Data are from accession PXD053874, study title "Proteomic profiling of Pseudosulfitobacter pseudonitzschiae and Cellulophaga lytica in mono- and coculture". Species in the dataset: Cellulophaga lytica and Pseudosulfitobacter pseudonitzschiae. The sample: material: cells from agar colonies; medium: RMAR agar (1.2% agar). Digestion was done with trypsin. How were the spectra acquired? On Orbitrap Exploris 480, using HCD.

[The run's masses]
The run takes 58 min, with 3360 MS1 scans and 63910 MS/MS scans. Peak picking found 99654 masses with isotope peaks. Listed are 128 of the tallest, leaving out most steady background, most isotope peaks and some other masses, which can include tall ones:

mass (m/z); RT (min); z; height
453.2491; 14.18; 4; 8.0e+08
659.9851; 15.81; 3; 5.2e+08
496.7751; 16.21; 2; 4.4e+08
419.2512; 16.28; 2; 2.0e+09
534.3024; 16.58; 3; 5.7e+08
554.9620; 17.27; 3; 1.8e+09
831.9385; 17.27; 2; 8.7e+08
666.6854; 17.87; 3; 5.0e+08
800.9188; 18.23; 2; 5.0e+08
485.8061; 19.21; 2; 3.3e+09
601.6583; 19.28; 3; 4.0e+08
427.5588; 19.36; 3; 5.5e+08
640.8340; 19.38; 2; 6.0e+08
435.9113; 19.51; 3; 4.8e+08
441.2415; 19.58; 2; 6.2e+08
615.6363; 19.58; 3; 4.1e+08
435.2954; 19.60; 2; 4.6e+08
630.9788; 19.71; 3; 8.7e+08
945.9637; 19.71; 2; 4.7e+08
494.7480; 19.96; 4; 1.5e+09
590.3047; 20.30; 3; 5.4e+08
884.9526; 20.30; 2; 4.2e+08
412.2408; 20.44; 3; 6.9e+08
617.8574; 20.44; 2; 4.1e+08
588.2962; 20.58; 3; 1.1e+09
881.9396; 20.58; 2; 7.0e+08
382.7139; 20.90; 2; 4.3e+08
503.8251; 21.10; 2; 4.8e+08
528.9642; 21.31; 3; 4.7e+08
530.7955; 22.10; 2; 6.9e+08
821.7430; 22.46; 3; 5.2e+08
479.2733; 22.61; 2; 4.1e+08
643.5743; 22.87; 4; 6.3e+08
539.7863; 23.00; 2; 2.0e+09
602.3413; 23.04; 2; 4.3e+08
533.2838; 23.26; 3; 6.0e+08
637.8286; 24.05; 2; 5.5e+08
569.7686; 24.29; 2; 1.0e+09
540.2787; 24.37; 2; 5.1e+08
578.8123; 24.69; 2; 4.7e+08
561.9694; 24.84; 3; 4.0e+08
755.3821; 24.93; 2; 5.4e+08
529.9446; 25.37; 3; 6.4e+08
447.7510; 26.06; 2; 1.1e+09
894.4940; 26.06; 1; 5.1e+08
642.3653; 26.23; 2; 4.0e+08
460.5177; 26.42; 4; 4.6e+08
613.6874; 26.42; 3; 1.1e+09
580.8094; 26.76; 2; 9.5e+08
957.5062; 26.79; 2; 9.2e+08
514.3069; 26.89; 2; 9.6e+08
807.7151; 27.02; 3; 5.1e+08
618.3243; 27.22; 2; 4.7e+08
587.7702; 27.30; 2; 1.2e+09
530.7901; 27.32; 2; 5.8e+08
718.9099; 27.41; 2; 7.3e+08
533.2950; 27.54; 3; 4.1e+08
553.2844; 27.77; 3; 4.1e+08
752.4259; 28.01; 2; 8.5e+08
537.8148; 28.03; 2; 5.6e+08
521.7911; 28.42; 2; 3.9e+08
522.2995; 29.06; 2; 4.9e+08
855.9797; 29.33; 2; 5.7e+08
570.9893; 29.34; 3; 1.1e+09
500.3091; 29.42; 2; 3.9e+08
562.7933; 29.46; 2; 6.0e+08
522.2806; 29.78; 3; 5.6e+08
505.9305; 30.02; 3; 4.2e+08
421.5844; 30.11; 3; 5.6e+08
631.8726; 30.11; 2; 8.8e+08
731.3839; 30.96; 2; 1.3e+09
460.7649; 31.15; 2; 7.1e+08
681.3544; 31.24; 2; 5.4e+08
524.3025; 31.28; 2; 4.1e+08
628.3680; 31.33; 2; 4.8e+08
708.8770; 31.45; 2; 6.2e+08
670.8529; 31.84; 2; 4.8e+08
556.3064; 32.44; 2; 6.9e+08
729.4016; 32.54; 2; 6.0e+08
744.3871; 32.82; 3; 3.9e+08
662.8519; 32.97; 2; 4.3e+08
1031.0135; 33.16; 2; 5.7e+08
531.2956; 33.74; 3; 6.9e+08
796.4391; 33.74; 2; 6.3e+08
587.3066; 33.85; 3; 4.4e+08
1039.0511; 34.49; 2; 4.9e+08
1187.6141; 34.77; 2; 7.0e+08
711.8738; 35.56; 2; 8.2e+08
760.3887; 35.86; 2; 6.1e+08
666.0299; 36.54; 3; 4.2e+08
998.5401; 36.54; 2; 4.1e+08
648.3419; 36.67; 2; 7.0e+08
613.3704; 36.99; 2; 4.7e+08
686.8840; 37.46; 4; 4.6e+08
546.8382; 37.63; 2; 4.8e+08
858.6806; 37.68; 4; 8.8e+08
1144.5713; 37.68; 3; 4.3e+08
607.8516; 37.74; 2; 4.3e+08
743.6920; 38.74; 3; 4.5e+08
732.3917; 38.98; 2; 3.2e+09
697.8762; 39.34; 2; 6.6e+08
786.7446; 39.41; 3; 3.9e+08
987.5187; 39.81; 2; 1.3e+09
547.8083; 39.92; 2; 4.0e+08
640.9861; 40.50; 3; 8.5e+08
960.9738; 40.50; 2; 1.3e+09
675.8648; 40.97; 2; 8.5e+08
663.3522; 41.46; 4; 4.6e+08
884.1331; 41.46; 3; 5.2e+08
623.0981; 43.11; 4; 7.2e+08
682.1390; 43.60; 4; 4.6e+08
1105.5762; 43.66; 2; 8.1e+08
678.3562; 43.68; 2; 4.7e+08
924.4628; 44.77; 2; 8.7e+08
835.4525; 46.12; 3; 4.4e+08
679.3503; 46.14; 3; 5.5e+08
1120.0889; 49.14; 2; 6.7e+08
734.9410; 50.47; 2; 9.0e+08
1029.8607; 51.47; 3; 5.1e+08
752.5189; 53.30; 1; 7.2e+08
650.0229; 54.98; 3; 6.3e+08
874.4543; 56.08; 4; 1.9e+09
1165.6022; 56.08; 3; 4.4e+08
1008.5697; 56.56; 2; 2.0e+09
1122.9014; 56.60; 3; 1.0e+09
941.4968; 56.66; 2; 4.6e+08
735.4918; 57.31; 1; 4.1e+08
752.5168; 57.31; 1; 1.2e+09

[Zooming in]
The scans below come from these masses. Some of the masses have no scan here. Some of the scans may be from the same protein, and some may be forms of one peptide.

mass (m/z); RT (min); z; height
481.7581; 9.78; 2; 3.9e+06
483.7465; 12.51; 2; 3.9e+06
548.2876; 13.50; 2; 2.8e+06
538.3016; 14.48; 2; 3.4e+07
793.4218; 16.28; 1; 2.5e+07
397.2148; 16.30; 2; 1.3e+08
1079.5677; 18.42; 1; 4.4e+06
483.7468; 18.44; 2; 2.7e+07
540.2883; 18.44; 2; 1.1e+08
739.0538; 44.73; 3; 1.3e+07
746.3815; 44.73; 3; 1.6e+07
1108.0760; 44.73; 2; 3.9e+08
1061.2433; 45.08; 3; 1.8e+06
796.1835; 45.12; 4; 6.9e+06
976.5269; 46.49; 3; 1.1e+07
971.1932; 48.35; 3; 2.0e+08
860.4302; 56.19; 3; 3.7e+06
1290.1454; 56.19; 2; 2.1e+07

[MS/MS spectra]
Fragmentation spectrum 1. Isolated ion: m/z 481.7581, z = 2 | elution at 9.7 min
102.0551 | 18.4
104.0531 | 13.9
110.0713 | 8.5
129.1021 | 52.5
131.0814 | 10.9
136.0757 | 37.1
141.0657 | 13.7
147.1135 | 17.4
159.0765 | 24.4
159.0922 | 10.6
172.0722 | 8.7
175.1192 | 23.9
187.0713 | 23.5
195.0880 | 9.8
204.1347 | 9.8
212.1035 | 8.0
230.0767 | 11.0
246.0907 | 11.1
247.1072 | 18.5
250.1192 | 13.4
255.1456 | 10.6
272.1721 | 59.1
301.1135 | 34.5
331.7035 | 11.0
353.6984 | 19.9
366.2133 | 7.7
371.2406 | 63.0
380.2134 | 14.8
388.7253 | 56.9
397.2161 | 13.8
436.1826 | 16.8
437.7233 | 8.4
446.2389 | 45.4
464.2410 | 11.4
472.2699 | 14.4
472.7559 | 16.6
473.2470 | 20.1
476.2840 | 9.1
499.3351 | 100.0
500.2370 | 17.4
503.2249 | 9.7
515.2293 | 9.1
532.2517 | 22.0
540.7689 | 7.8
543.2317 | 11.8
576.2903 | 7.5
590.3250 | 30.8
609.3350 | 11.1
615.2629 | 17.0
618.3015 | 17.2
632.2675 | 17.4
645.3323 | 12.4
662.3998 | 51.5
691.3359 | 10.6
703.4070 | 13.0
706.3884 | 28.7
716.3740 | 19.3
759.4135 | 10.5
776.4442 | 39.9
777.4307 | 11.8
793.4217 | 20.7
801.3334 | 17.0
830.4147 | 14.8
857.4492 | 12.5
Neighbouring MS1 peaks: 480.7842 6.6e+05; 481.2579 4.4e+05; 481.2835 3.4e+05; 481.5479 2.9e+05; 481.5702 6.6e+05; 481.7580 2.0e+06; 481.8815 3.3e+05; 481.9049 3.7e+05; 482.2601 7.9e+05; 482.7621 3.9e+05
Top candidate: ADNYKVPR
Match confidence: high, 99%
Other contenders: none
What each peak is: y1 +R (175.1192), y2 +P (272.1721), y3 +V (371.2406), y4 +K (499.3351), y5 +Y (662.3998), y5^2 (331.7035), y6 +N (776.4442), y6^2 (388.7253), y7^2 +D (446.2389), b2 +AD (187.0713), b3 +N (301.1135), b6 +YKV (691.3359), y2-NH3 (255.1456), y6-NH3 (759.4135), y6-NH3^2 (380.2134), y7-NH3^2 (437.7233), a2 (159.0765), parent-H2O^2 (472.7559), parent-NH3^2 (473.2470), int DN (230.0767), immonium Y (136.0757)

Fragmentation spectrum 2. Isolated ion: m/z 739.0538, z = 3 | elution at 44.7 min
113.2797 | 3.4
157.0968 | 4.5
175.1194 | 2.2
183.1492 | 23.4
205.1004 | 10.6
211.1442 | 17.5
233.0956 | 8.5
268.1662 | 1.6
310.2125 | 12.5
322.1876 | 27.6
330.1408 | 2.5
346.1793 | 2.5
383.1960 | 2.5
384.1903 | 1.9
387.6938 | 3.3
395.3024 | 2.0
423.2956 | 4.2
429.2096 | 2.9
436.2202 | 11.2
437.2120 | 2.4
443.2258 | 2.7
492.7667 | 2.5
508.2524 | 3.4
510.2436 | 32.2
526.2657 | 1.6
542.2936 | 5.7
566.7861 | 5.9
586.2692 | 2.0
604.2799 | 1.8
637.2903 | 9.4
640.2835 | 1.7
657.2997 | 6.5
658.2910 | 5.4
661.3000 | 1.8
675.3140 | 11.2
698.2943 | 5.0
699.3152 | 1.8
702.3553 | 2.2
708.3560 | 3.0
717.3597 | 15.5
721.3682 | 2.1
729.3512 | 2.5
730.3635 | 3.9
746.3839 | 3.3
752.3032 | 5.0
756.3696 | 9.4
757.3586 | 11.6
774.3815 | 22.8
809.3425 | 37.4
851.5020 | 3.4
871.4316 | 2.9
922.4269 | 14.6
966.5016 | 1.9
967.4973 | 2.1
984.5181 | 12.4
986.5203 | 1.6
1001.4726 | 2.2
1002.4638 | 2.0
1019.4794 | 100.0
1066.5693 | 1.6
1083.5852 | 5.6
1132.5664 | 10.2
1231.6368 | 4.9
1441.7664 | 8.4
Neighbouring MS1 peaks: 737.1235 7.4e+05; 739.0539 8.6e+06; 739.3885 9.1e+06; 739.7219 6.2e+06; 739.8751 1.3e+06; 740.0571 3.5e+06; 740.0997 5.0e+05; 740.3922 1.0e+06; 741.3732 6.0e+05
Top candidate: TMLGSNAVPIVLPIGDEADFR
Match confidence: high, 99%
Other contenders: none
What each peak is: y1 +R (175.1194), y2 +F (322.1876), y3 +D (437.2120), y4 +A (508.2524), y5 +E (637.2903), y7 +GD (809.3425), y8 +I (922.4269), y9 +P (1019.4794), y9^2 (510.2436), y10 +L (1132.5664), y10^2 (566.7861), y11 +V (1231.6368), y13 +PI (1441.7664), b2 +TM (233.0956), b3 +L (346.1793), b6 +GSN (604.2799), b7 +A (675.3140), b8 +V (774.3815), b9 +P (871.4316), b10 +I (984.5181), b11 +V (1083.5852), y9-H2O (1001.4726), b6-H2O (586.2692), b7-H2O (657.2997), b7-NH3 (658.2910), b8-H2O (756.3696), b8-NH3 (757.3586), b10-H2O (966.5016), b10-NH3 (967.4973), b11-NH3 (1066.5693), a2 (205.1004), a8 (746.3839), int PI-CO (183.1492), int PI (211.1442), int AVP (268.1662), int VPI (310.2125), int GSNA (330.1408), int PIGD (383.1960), int PIVL (423.2956)

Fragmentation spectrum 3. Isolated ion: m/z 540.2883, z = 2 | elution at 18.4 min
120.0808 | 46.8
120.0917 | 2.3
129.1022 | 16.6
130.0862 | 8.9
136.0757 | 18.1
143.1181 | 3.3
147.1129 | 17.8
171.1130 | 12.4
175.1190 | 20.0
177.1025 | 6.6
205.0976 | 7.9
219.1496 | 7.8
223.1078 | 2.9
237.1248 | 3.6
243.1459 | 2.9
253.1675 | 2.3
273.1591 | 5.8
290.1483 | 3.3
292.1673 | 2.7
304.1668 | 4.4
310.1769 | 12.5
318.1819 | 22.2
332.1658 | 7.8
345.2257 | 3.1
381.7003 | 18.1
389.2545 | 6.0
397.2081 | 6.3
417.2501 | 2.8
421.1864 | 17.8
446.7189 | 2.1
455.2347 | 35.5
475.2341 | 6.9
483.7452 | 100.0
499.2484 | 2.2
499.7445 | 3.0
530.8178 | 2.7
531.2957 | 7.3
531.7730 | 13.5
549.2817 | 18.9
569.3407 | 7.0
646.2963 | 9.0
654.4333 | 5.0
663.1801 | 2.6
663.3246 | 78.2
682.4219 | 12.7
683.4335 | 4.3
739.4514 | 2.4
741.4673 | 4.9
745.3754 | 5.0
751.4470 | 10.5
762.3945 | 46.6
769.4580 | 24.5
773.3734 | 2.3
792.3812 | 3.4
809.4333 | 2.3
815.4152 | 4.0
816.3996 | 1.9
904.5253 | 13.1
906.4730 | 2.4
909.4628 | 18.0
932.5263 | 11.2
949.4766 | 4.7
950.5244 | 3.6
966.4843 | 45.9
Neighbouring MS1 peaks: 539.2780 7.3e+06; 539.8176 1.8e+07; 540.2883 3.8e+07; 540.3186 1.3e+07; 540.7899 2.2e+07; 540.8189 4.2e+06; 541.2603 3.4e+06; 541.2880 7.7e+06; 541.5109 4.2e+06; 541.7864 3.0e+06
Top candidate: IGFVNKMDR
Match confidence: high, 99%
Other contenders: none
What each peak is: y1 +R (175.1190), y2 +D (290.1483), y3 +M (421.1864), y4 +K (549.2817), y5 +N (663.3246), y5^2 (332.1658), y6 +V (762.3945), y6^2 (381.7003), y7 +F (909.4628), y7^2 (455.2347), y8 +G (966.4843), y8^2 (483.7452), b2 +IG (171.1130), b3 +F (318.1819), b4 +V (417.2501), b5 +N (531.2957), y5-NH3 (646.2963), y7-NH3^2 (446.7189), y8-NH3^2 (475.2341), a2 (143.1181), a4 (389.2545), parent-NH3^2 (531.7730), int GF-CO (177.1025), int GF (205.0976), int NK (243.1459), int GFV (304.1668), immonium F (120.0808)

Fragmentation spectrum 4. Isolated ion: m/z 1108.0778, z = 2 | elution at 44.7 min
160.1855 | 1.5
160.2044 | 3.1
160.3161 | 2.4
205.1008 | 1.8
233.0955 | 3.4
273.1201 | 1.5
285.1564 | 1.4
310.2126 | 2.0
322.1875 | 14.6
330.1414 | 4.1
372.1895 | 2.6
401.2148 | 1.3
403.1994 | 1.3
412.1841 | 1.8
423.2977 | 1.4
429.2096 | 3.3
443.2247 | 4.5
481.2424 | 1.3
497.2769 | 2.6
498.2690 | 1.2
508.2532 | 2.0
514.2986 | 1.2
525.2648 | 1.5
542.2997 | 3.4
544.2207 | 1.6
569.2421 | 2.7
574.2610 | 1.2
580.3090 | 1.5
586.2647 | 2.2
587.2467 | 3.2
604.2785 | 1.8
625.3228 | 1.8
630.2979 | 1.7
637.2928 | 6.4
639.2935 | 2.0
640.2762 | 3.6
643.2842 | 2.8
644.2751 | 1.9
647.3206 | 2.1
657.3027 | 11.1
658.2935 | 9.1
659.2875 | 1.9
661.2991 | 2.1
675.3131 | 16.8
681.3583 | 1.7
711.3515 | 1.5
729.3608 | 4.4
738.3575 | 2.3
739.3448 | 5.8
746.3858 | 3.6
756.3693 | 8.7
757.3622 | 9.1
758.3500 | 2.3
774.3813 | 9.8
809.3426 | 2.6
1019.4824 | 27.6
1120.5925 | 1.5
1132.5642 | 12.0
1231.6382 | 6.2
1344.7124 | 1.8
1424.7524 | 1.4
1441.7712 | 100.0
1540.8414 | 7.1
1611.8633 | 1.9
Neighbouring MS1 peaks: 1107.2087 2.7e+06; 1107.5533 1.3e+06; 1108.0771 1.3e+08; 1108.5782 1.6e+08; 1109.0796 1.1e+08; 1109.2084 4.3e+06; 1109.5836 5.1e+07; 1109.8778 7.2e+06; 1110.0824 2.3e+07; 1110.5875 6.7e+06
The same neutral mass as scan 2, at another charge and at about the same time. Shared peaks include that scan's y2, y4, y5, y7, y9, y10, y11 and y13.
Top candidate: TMLGSNAVPIVLPIGDEADFR
Match confidence: high, 99%
Other contenders: none
What each peak is: y2 +FR (322.1875), y4 +AD (508.2532), y5 +E (637.2928), y7 +GD (809.3426), y9 +PI (1019.4824), y10 +L (1132.5642), y11 +V (1231.6382), y12 +I (1344.7124), y13 +P (1441.7712), y14 +V (1540.8414), y15 +A (1611.8633), b2 +TM (233.0955), b4 +LG (403.1994), b6 +SN (604.2785), b7 +A (675.3131), b8 +V (774.3813), y13-NH3 (1424.7524), b6-H2O (586.2647), b6-NH3 (587.2467), b7-H2O (657.3027), b7-NH3 (658.2935), b8-H2O (756.3693), b8-NH3 (757.3622), a2 (205.1008), a7 (647.3206), a8 (746.3858), int SNA (273.1201), int NAV (285.1564), int VPI (310.2126), int GSNA (330.1414), int LGSN (372.1895), int PIVL (423.2977)

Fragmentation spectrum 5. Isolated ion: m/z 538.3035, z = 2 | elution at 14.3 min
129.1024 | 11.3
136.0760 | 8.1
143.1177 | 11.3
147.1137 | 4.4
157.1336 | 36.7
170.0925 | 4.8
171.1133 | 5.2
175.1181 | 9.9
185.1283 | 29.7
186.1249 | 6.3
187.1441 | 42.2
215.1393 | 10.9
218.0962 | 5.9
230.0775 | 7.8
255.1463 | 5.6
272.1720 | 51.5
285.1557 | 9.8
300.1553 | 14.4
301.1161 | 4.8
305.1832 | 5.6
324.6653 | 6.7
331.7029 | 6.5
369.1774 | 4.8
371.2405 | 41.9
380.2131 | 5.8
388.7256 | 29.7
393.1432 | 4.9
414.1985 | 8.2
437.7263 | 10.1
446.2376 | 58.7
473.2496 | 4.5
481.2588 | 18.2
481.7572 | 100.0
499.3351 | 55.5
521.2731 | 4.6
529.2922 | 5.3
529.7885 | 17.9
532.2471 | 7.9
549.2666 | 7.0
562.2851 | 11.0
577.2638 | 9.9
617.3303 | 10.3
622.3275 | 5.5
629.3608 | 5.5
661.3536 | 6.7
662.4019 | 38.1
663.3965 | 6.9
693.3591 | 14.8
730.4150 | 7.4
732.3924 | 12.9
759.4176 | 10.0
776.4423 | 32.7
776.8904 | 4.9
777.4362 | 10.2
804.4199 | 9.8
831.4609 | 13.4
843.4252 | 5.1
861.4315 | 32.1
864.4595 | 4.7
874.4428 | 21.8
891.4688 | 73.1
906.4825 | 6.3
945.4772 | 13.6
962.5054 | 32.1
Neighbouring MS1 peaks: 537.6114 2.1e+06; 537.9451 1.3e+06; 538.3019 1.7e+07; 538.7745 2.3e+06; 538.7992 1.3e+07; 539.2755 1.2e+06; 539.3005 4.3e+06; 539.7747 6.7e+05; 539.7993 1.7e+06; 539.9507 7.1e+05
Relative to scan 1, this peptide measures about 113.09 Da heavier. Recurring here: scan 1's y2, y3, y4, y5, y5^2, y6, y6^2 and y7^2. Moved by the same mass: scan 1's b2 to 300.1553 (b3 here), b3 to 414.1985 (b4 here), b6 to 804.4199 (b7 here).
Top candidate: LADNYKVPR
Match confidence: fairly high, 90%
Other contenders: none
What each peak is: y1 +R (175.1181), y2 +P (272.1720), y3 +V (371.2405), y4 +K (499.3351), y5 +Y (662.4019), y5^2 (331.7029), y6 +N (776.4423), y6^2 (388.7256), y7 +D (891.4688), y7^2 (446.2376), y8 +A (962.5054), y8^2 (481.7572), b2 +LA (185.1283), b3 +D (300.1553), b4 +N (414.1985), b5 +Y (577.2638), b7 +KV (804.4199), y2-NH3 (255.1463), y6-NH3 (759.4176), y6-NH3^2 (380.2131), y7-NH3 (874.4428), y7-NH3^2 (437.7263), y8-NH3 (945.4772), a2 (157.1336), a5 (549.2666), parent-H2O^2 (529.2922), parent-NH3^2 (529.7885), int DN (230.0775), int ADN (301.1161), int DNY (393.1432), immonium Y (136.0760)
Likely also present: TIEAVAADGTK/2 at m/z 538.29, with y1 (147.1137), b2 (215.1393), y3 (305.1832), y6 (562.2851), y7 (661.3536), y8 (732.3924), y9 (861.4315)

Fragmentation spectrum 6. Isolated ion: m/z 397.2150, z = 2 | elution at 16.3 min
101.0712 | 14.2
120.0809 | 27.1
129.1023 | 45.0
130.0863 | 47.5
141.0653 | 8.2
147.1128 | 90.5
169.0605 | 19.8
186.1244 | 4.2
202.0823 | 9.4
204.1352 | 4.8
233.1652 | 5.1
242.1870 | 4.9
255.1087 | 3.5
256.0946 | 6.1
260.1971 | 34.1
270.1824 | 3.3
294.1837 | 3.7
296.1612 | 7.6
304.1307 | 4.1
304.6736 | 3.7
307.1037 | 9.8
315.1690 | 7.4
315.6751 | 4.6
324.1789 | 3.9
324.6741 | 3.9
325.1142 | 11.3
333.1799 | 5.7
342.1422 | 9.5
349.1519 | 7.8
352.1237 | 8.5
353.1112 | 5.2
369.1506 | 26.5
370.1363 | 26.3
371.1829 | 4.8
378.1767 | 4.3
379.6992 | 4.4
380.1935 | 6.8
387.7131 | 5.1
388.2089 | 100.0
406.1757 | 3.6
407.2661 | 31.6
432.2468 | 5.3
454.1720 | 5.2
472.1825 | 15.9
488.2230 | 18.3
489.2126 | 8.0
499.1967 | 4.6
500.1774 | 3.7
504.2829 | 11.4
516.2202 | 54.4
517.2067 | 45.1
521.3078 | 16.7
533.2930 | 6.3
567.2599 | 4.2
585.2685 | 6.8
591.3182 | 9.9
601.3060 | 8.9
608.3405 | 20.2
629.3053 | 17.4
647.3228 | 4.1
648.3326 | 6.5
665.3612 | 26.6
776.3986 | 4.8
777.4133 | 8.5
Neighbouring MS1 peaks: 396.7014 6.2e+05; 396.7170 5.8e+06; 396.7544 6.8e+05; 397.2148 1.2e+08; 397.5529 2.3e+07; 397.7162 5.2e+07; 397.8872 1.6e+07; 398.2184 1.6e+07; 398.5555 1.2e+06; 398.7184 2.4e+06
Top candidate: QGSNFLK
Match confidence: high, 99%
Other contenders: none
What each peak is: y1 +K (147.1128), y2 +L (260.1971), y3 +F (407.2661), y4 +N (521.3078), y5 +S (608.3405), y5^2 (304.6736), y6 +G (665.3612), y1-H2O (129.1023), y1-NH3 (130.0863), y2-H2O (242.1870), y4-NH3 (504.2829), y5-NH3 (591.3182), y5-NH3^2 (296.1612), y6-NH3 (648.3326), y6-H2O^2 (324.1789), y6-NH3^2 (324.6741), b2-NH3 (169.0605), b3-H2O (255.1087), b3-NH3 (256.0946), b4-H2O (369.1506), b4-NH3 (370.1363), b5-H2O (516.2202), b5-NH3 (517.2067), b6-H2O (629.3053), a1 (101.0712), parent-H2O^2 (388.2089), int SN (202.0823), int SNF (349.1519), immonium F (120.0809)

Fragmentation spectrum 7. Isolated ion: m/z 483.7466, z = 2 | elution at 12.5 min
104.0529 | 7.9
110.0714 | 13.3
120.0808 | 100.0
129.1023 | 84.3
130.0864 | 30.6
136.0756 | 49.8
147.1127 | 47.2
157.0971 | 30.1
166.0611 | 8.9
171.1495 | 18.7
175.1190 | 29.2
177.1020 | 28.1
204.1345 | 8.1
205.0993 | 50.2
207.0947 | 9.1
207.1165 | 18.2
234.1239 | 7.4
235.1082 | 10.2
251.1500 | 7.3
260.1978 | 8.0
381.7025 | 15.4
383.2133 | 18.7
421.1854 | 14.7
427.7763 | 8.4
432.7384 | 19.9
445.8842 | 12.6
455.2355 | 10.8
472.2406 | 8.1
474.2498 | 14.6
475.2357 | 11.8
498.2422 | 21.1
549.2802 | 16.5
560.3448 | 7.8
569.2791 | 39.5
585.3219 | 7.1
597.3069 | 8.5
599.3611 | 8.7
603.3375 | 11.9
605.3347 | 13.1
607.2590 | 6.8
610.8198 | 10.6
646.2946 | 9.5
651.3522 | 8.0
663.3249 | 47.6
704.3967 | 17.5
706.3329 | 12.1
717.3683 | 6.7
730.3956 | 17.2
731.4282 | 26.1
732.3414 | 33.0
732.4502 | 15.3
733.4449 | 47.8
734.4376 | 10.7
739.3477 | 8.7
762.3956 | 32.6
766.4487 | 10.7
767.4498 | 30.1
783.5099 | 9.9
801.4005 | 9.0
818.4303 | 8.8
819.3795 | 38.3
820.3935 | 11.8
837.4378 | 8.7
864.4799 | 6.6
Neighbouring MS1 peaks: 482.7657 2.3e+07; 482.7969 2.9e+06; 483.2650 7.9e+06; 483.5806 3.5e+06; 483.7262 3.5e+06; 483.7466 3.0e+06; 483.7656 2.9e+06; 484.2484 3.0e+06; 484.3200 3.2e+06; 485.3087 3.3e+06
Against scan 3, this peptide measures about 113.08 Da lighter. Recurring here: scan 3's y1, y3, y4, y5, y6, y6^2 and y7^2. Shifted by that mass: scan 3's b3 to 205.0993 (b2 here).
Top candidate: GFVNKMDR
Match confidence: high, 99%
Other contenders: none
What each peak is: y1 +R (175.1190), y3 +MD (421.1854), y4 +K (549.2802), y5 +N (663.3249), y6 +V (762.3956), y6^2 (381.7025), y7^2 +F (455.2355), b2 +GF (205.0993), y5-NH3 (646.2946), a2 (177.1020), parent-NH3^2 (475.2357), immonium M (104.0529), immonium F (120.0808)

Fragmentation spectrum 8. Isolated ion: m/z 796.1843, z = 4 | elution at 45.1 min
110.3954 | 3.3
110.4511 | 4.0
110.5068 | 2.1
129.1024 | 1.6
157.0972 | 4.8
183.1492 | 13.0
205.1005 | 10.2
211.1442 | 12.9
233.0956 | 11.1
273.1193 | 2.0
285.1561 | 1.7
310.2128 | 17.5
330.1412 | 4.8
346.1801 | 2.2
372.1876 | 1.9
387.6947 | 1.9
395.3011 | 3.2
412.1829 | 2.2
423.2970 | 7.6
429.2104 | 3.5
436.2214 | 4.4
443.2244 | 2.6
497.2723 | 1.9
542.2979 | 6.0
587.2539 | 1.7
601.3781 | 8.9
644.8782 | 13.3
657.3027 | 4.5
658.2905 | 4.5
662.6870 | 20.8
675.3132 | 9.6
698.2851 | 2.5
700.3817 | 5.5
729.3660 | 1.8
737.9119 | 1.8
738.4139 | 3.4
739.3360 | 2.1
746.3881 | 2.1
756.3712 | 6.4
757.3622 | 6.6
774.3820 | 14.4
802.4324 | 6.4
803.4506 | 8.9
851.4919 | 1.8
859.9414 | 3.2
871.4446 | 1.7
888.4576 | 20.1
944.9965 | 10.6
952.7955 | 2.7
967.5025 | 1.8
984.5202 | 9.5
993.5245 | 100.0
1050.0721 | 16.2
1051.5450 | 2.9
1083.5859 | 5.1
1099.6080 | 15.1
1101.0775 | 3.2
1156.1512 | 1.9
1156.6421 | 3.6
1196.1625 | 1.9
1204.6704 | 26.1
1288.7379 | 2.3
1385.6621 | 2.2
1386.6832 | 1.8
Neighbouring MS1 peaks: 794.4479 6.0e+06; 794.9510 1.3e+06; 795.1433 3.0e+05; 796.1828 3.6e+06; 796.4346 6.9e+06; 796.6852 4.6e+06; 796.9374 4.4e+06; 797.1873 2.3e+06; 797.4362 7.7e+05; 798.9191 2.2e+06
Relative to scan 4, this peptide measures about 966.57 Da heavier. Shared peaks include that scan's b2, b7 and b8.
Top candidate: TMLGSNAVPIVLPIGDEADFRGIVDLAKNR
Match confidence: high, 99%
Other contenders: none
What each peak is: y5 (601.3781), y11^2 (644.8782), y13^2 +AD (737.9119), y14^2 +E (802.4324), y15^2 +D (859.9414), y16^2 +G (888.4576), y17^2 +I (944.9965), y18^2 +P (993.5245), y18^3 (662.6870), y19^2 +L (1050.0721), y19^3 (700.3817), y20^2 +V (1099.6080), y21^2 +I (1156.1512), y22^2 +P (1204.6704), y22^3 (803.4506), b2 +TM (233.0956), b3 +L (346.1801), b7 (675.3132), b8 +V (774.3820), b9 +P (871.4446), b10 +I (984.5202), b11 +V (1083.5859), y22-NH3^2 (1196.1625), b6-NH3 (587.2539), b7-H2O (657.3027), b7-NH3 (658.2905), b8-H2O (756.3712), b8-NH3 (757.3622), b10-NH3 (967.5025), a2 (205.1005), a8 (746.3881), int PI-CO (183.1492), int PI (211.1442), int SNA (273.1193), int NAV (285.1561), int VPI (310.2128), int GSNA (330.1412), int LGSN (372.1876), int PIVL (423.2970)

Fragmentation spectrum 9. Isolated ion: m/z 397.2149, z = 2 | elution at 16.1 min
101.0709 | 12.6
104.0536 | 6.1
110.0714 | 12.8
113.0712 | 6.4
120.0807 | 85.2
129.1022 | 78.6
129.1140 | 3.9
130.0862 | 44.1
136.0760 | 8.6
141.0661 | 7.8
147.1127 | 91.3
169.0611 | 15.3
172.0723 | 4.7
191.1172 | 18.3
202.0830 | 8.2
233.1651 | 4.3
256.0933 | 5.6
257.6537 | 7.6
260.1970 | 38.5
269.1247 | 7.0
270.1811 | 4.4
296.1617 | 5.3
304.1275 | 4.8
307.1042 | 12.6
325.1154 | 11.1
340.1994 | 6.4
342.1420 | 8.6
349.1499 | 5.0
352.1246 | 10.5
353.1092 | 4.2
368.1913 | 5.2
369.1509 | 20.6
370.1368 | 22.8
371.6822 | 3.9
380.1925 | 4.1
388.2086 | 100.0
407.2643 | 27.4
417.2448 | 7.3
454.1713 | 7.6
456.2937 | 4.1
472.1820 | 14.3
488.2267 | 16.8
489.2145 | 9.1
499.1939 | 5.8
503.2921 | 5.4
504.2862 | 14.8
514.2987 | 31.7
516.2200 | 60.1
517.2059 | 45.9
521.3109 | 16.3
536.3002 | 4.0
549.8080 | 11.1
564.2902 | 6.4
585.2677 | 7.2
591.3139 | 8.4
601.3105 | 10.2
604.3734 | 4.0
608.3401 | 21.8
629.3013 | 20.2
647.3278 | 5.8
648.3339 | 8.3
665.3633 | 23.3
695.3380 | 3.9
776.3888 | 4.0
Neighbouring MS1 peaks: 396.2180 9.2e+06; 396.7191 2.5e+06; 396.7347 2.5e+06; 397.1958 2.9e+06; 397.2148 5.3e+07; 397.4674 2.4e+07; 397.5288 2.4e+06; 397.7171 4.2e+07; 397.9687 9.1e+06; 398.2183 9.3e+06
The same precursor as scan 6 and at about the same time. Shared peaks include that scan's y1, y2, y3, y4, y5 and y6.
Top candidate: QGSNFLK
Match confidence: high, 99%
Other contenders: none
What each peak is: y1 +K (147.1127), y2 +L (260.1970), y3 +F (407.2643), y4 +N (521.3109), y5 +S (608.3401), y6 +G (665.3633), y1-H2O (129.1022), y1-NH3 (130.0862), y4-NH3 (504.2862), y5-NH3 (591.3139), y5-NH3^2 (296.1617), y6-NH3 (648.3339), b2-NH3 (169.0611), b3-NH3 (256.0933), b4-H2O (369.1509), b4-NH3 (370.1368), b5-H2O (516.2200), b5-NH3 (517.2059), b6-H2O (629.3013), a1 (101.0709), parent-H2O^2 (388.2086), int SN (202.0830), int SNF (349.1499), immonium F (120.0807)

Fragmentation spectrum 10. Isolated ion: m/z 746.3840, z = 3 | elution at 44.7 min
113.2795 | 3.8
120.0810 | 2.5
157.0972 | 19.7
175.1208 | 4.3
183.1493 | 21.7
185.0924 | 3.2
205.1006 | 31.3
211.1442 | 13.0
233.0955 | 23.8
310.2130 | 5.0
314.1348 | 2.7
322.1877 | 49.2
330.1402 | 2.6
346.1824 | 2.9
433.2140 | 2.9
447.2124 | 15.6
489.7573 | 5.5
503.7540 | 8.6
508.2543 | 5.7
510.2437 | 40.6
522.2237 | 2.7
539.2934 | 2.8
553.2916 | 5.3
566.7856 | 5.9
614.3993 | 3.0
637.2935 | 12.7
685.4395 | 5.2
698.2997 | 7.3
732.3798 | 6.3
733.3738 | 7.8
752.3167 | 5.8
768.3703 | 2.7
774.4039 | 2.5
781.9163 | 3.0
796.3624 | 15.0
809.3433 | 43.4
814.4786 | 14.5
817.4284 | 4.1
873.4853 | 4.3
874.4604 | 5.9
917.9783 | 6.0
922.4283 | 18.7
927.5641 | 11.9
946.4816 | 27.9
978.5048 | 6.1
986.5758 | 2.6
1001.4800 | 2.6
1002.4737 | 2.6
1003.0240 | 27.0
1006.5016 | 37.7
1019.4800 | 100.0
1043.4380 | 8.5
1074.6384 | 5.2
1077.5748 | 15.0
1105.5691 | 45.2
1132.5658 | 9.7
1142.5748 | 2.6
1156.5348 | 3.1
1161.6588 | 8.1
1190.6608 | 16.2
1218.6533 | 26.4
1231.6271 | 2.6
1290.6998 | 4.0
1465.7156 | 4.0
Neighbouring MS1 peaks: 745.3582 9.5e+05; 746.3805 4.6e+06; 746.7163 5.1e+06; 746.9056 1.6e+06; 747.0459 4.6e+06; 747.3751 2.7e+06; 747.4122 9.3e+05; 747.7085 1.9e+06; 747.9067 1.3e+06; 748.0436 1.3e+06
Top candidate: no confident match

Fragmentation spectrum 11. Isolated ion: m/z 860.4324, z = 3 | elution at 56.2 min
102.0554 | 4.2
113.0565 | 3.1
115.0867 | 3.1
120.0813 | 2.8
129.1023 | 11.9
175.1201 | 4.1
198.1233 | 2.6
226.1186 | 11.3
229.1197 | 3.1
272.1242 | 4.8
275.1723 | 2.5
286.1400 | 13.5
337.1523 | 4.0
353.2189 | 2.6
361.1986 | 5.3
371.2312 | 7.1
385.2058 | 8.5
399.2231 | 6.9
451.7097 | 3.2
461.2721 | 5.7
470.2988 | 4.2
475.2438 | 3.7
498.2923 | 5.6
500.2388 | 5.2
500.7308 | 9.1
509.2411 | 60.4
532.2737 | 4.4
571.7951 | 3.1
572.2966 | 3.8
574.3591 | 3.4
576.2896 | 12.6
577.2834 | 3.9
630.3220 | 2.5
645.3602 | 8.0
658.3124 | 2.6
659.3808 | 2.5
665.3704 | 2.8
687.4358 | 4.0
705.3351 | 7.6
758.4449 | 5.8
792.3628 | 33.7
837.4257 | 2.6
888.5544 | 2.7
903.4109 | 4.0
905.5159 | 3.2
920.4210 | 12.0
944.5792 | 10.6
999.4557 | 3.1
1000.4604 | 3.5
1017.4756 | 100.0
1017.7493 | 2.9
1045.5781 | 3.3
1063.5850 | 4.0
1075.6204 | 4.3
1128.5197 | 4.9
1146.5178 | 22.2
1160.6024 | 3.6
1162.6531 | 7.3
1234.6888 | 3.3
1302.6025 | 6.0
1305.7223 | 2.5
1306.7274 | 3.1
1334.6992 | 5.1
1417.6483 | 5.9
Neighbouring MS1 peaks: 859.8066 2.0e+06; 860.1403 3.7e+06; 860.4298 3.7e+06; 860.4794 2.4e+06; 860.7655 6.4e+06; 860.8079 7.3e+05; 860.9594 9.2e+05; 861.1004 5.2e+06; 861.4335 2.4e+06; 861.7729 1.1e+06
Top candidate: LDGLVFLFSAVDGVEPQSETNWR
Match confidence: high, 99%
Other contenders: none
What each peak is: y1 +R (175.1201), y2 +W (361.1986), y3 +N (475.2438), y4 +T (576.2896), y5 +E (705.3351), y6 +S (792.3628), y7 +Q (920.4210), y8 +P (1017.4756), y8^2 (509.2411), y9 +E (1146.5178), y11 +GV (1302.6025), y12 +D (1417.6483), b2 +LD (229.1197), b3 +G (286.1400), b4 +L (399.2231), b5 +V (498.2923), b6 +F (645.3602), b7 +L (758.4449), b8 +F (905.5159), b10 +SA (1063.5850), b11 +V (1162.6531), b13 +DG (1334.6992), y7-H2O^2 (451.7097), y8-H2O (999.4557), y8-H2O^2 (500.2388), y8-NH3^2 (500.7308), b10-H2O (1045.5781), a4 (371.2312), a5 (470.2988), int PQ-CO (198.1233), int PQ (226.1186), int VDG (272.1242), int DGLV (385.2058), immonium E (102.0554), immonium F (120.0813), y8-H2O M+1 (1000.4604)

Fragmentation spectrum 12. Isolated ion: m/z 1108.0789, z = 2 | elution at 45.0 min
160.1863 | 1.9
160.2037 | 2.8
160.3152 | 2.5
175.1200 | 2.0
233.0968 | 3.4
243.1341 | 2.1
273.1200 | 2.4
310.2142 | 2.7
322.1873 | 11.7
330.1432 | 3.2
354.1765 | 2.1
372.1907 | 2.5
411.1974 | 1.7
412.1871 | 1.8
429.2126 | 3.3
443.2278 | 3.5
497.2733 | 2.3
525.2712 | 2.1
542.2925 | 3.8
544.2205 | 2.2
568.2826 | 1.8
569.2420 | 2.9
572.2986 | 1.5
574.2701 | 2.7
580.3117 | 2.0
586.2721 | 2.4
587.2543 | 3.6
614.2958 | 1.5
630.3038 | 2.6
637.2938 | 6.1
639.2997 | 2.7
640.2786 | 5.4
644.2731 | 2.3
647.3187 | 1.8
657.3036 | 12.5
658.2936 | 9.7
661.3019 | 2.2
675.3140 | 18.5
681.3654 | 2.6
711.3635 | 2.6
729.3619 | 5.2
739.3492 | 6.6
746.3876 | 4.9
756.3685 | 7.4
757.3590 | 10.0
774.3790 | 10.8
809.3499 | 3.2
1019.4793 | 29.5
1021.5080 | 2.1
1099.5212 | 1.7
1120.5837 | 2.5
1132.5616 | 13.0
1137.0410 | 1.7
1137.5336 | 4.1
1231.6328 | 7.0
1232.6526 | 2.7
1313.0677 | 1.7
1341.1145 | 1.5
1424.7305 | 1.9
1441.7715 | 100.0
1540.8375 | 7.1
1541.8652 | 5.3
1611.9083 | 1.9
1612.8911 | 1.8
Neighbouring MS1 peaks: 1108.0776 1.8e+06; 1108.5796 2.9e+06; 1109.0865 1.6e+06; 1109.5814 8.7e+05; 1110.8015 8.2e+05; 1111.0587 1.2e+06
Same precursor as scan 4 and at about the same time. The peaks in common include that scan's y2, y5, y7, y9, y10, y11, y13 and y14.
Top candidate: TMLGSNAVPIVLPIGDEADFR
Match confidence: high, 99%
Other contenders: none
What each peak is: y1 +R (175.1200), y2 +F (322.1873), y5 +EAD (637.2938), y7 +GD (809.3499), y9 +PI (1019.4793), y10 +L (1132.5616), y11 +V (1231.6328), y13 +PI (1441.7715), y14 +V (1540.8375), b2 +TM (233.0968), b7 (675.3140), b8 +V (774.3790), y13-NH3 (1424.7305), b6-NH3 (587.2543), b7-H2O (657.3036), b7-NH3 (658.2936), b8-H2O (756.3685), b8-NH3 (757.3590), a7 (647.3187), a8 (746.3876), int SNA (273.1200), int VPI (310.2142), int GSNA (330.1432), int LGSN (372.1907)

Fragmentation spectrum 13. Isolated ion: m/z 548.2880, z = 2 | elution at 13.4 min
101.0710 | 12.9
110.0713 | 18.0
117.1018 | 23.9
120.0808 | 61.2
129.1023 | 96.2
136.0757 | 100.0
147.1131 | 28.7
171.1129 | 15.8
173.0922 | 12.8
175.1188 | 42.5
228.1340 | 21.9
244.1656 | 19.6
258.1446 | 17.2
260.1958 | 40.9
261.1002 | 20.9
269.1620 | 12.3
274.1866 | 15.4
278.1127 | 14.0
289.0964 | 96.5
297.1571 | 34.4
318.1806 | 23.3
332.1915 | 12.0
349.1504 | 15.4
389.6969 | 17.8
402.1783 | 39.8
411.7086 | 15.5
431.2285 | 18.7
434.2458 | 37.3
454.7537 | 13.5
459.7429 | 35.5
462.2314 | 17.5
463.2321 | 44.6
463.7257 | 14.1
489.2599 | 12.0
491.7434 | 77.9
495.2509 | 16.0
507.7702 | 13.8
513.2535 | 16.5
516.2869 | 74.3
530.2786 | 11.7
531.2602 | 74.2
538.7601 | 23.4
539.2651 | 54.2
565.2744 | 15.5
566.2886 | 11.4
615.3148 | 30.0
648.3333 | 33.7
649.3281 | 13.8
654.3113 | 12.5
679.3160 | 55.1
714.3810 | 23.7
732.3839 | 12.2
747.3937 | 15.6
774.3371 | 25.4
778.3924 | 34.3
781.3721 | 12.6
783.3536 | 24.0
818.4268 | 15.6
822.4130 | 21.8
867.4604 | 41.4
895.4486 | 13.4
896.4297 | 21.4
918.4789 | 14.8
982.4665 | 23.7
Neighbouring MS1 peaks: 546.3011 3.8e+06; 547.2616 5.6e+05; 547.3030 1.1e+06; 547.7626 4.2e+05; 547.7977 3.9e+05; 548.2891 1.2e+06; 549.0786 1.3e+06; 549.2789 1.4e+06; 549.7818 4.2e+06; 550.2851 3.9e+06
Compared with scan 3, this peptide measures about 16.00 Da heavier. Recurring here: that scan's b2, b3 and y1. Shifted by that mass, divided by the ion's charge: that scan's y4 to 565.2744, y5 to 679.3160, y6 to 778.3924, y6^2 to 389.6969, y7^2 to 463.2321.
Top candidate: IGFVNKM[+15.9949]DR
Match confidence: high, 99%
Other contenders: none
What each peak is: y1 +R (175.1188), y4 +KM[+15.9949]D (565.2744), y5 +N (679.3160), y6 +V (778.3924), y6^2 (389.6969), y7^2 +F (463.2321), y8 +G (982.4665), y8^2 (491.7434), b2 +IG (171.1129), b3 +F (318.1806), y7-CH4SO^2 (431.2285), y8-CH4SO (918.4789), y8-CH4SO^2 (459.7429), parent-CH4SO^2 (516.2869), immonium F (120.0808)

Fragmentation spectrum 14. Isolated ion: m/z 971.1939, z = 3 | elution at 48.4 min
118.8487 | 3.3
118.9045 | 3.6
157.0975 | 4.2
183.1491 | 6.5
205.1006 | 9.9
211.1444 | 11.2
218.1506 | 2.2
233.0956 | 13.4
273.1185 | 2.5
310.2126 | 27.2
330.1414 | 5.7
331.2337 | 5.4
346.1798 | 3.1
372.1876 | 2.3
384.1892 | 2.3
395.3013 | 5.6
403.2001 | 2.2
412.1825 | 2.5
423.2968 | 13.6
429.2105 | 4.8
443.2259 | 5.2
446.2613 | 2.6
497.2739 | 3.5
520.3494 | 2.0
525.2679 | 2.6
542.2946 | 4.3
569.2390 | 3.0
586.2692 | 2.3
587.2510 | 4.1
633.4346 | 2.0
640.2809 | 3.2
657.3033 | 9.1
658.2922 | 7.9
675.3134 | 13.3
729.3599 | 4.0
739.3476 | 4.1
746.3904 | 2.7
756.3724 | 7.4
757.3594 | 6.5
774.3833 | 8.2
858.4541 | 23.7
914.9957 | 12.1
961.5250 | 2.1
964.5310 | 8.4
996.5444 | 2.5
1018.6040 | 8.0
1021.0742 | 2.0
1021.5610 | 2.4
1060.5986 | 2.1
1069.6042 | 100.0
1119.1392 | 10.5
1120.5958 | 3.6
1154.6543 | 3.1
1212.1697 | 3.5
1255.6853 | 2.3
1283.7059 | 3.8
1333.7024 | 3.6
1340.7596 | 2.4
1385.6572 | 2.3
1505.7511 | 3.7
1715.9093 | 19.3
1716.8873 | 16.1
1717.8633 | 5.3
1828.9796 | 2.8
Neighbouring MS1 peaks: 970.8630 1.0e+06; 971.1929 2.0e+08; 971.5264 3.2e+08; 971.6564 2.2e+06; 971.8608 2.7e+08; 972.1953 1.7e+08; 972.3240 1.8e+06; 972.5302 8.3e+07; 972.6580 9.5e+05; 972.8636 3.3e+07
Relative to scan 8, the neutral mass is about 270.15 Da lighter. Shared peaks include scan 8's b2, b3, b7 and b8. Shifted by that mass, divided by the ion's charge: that scan's y5 to 331.2337 (y3 here), y18^2 to 858.4541 (y16^2 here), y19^2 to 914.9957 (y17^2 here), y20^2 to 964.5310 (y18^2 here), y21^2 to 1021.0742 (y19^2 here).
Top candidate: TMLGSNAVPIVLPIGDEADFRGIVDLAK
Match confidence: high, 99%
Other contenders: none
What each peak is: y2 +AK (218.1506), y3 +L (331.2337), y4 +D (446.2613), y9 (1018.6040), y12 +EAD (1333.7024), y14 +GD (1505.7511), y16 +PI (1715.9093), y16^2 (858.4541), y17 +L (1828.9796), y17^2 (914.9957), y18^2 +V (964.5310), y19^2 +I (1021.0742), y20^2 +P (1069.6042), y21^2 +V (1119.1392), y22^2 +A (1154.6543), y25^2 +GSN (1283.7059), b2 +TM (233.0956), b3 +L (346.1798), b4 +G (403.2001), b7 +SNA (675.3134), b8 +V (774.3833), y20-H2O^2 (1060.5986), b6-H2O (586.2692), b6-NH3 (587.2510), b7-H2O (657.3033), b7-NH3 (658.2922), b8-H2O (756.3724), b8-NH3 (757.3594), a2 (205.1006), a8 (746.3904), int PI-CO (183.1491), int PI (211.1444), int SNA (273.1185), int VPI (310.2126), int GSNA (330.1414), int LGSN (372.1876), int PIVL (423.2968), int PIVLP (520.3494), int PIVLPI (633.4346)

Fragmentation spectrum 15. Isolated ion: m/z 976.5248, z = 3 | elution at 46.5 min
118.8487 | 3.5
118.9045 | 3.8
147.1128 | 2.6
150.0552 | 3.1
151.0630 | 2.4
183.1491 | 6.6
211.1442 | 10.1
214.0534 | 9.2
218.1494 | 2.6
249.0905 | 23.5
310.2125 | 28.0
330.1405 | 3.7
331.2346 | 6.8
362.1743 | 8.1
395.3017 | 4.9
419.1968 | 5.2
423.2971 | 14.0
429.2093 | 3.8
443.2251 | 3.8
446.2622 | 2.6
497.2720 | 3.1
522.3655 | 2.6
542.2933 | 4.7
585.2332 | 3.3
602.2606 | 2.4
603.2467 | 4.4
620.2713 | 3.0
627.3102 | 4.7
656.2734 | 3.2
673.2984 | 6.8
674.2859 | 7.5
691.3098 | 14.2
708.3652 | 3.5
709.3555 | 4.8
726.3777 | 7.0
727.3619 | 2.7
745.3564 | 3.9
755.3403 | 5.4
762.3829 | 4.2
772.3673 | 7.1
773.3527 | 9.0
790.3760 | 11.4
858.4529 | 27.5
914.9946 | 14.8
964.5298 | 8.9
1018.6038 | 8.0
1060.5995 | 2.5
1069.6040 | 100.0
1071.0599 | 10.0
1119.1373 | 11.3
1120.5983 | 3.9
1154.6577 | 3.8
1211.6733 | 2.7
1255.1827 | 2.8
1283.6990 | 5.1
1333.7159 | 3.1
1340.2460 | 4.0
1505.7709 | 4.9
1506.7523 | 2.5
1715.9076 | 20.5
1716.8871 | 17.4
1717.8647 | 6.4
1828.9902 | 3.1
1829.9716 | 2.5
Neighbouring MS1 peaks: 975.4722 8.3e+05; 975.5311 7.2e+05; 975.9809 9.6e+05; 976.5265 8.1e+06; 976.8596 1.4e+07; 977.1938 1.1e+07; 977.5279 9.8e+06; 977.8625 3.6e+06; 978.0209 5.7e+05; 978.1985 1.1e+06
Compared with scan 14, this peptide measures about 15.99 Da heavier. The peaks in common include scan 14's y16^2, y17, y17^2, y18^2, y20^2, y21^2, y22^2 and y25^2. Shifted by that mass: scan 14's b2 to 249.0905, b3 to 362.1743, b4 to 419.1968, b7 to 691.3098, b8 to 790.3760.
Top candidate: TM[+15.9949]LGSNAVPIVLPIGDEADFRGIVDLAK
Match confidence: high, 99%
Other contenders: none
What each peak is: y1 +K (147.1128), y2 +A (218.1494), y3 +L (331.2346), y4 +D (446.2622), y9 (1018.6038), y12 +EAD (1333.7159), y14 +GD (1505.7709), y16 +PI (1715.9076), y16^2 (858.4529), y17 +L (1828.9902), y17^2 (914.9946), y18^2 +V (964.5298), y20^2 +PI (1069.6040), y21^2 +V (1119.1373), y22^2 +A (1154.6577), y23^2 +N (1211.6733), y24^2 +S (1255.1827), y25^2 +G (1283.6990), y26^2 +L (1340.2460), b2 +TM[+15.9949] (249.0905), b3 +L (362.1743), b4 +G (419.1968), b6 +SN (620.2713), b7 +A (691.3098), b8 +V (790.3760), y20-H2O^2 (1060.5995), b6-H2O (602.2606), b6-NH3 (603.2467), b7-CH4SO (627.3102), b7-H2O (673.2984), b7-NH3 (674.2859), b8-CH4SO (726.3777), b8-H2O (772.3673), b8-NH3 (773.3527), a8 (762.3829), int PI-CO (183.1491), int PI (211.1442), int VPI (310.2125), int GSNA (330.1405), int PIVL (423.2971)

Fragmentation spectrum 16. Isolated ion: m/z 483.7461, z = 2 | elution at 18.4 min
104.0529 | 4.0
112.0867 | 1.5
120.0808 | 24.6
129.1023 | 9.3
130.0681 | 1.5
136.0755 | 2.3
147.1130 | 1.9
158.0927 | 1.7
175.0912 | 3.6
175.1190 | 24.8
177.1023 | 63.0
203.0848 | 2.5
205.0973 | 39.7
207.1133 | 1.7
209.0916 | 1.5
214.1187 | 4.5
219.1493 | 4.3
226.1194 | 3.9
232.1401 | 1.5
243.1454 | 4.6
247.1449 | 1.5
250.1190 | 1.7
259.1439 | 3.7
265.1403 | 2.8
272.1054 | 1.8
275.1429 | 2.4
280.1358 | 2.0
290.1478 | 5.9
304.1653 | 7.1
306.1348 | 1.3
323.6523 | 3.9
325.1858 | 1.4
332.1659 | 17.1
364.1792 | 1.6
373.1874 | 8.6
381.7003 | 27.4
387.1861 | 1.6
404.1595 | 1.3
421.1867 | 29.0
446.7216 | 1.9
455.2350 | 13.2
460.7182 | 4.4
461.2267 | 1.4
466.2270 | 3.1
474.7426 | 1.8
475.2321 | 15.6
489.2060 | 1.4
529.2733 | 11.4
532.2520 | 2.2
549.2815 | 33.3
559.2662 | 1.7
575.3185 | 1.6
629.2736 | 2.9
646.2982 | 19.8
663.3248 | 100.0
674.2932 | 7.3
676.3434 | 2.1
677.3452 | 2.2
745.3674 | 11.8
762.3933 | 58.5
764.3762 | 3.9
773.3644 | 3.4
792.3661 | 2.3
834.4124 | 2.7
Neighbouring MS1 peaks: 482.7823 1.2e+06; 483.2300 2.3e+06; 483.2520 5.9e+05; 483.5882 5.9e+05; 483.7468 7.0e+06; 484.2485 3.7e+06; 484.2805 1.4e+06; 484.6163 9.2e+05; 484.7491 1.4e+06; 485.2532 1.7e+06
The same precursor as scan 7, but 6 min later. The peaks in common include that scan's b2, y1, y3, y4, y5, y6, y6^2 and y7^2.
Top candidate: GFVNKMDR
Match confidence: high, 99%
Other contenders: none
What each peak is: y1 +R (175.1190), y2 +D (290.1478), y3 +M (421.1867), y4 +K (549.2815), y4^2 (275.1429), y5 +N (663.3248), y5^2 (332.1659), y6 +V (762.3933), y6^2 (381.7003), y7^2 +F (455.2350), b2 +GF (205.0973), b3 +V (304.1653), b6 +NKM (677.3452), b7 +D (792.3661), y1-NH3 (158.0927), y3-NH3 (404.1595), y4-NH3 (532.2520), y5-NH3 (646.2982), y5-NH3^2 (323.6523), y6-NH3 (745.3674), y6-NH3^2 (373.1874), y7-NH3^2 (446.7216), b5-NH3 (529.2733), b5-NH3^2 (265.1403), a2 (177.1023), a7 (764.3762), parent-H2O^2 (474.7426), parent-NH3^2 (475.2321), int VN (214.1187), int FV-CO (219.1493), int NK (243.1454), int FV (247.1449), immonium M (104.0529), immonium R-NH3 (112.0867), immonium F (120.0808)

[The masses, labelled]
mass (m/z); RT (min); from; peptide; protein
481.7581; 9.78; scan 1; ADNYKVPR; fusA
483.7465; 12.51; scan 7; GFVNKMDR; fusA
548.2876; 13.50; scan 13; IGFVNKM[+15.9949]DR; fusA
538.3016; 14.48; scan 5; LADNYKVPR; fusA
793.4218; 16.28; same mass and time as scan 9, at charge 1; QGSNFLK; fusA
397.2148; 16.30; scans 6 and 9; QGSNFLK; fusA
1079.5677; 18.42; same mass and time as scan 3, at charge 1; IGFVNKMDR; fusA
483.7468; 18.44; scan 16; GFVNKMDR; fusA
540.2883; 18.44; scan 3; IGFVNKMDR; fusA
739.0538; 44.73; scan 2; TMLGSNAVPIVLPIGDEADFR; fusA
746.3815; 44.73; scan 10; not assigned; -
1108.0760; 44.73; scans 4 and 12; TMLGSNAVPIVLPIGDEADFR; fusA
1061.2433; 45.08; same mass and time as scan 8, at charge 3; TMLGSNAVPIVLPIGDEADFRGIVDLAKNR; fusA
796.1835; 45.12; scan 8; TMLGSNAVPIVLPIGDEADFRGIVDLAKNR; fusA
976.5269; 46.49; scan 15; TM[+15.9949]LGSNAVPIVLPIGDEADFRGIVDLAK; fusA
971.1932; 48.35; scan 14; TMLGSNAVPIVLPIGDEADFRGIVDLAK; fusA
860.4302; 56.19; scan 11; LDGLVFLFSAVDGVEPQSETNWR; fusA
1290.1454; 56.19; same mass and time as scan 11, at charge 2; LDGLVFLFSAVDGVEPQSETNWR; fusA

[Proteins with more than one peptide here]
- Scans 1, 2, 3, 4, 5, 6, 7, 8, 9, 11, 12, 13, 14, 15 and 16: 9 peptides of Elongation factor G (fusA, F0REZ0). These scans cover residues 110-157 and 164-193 of its 710 residues.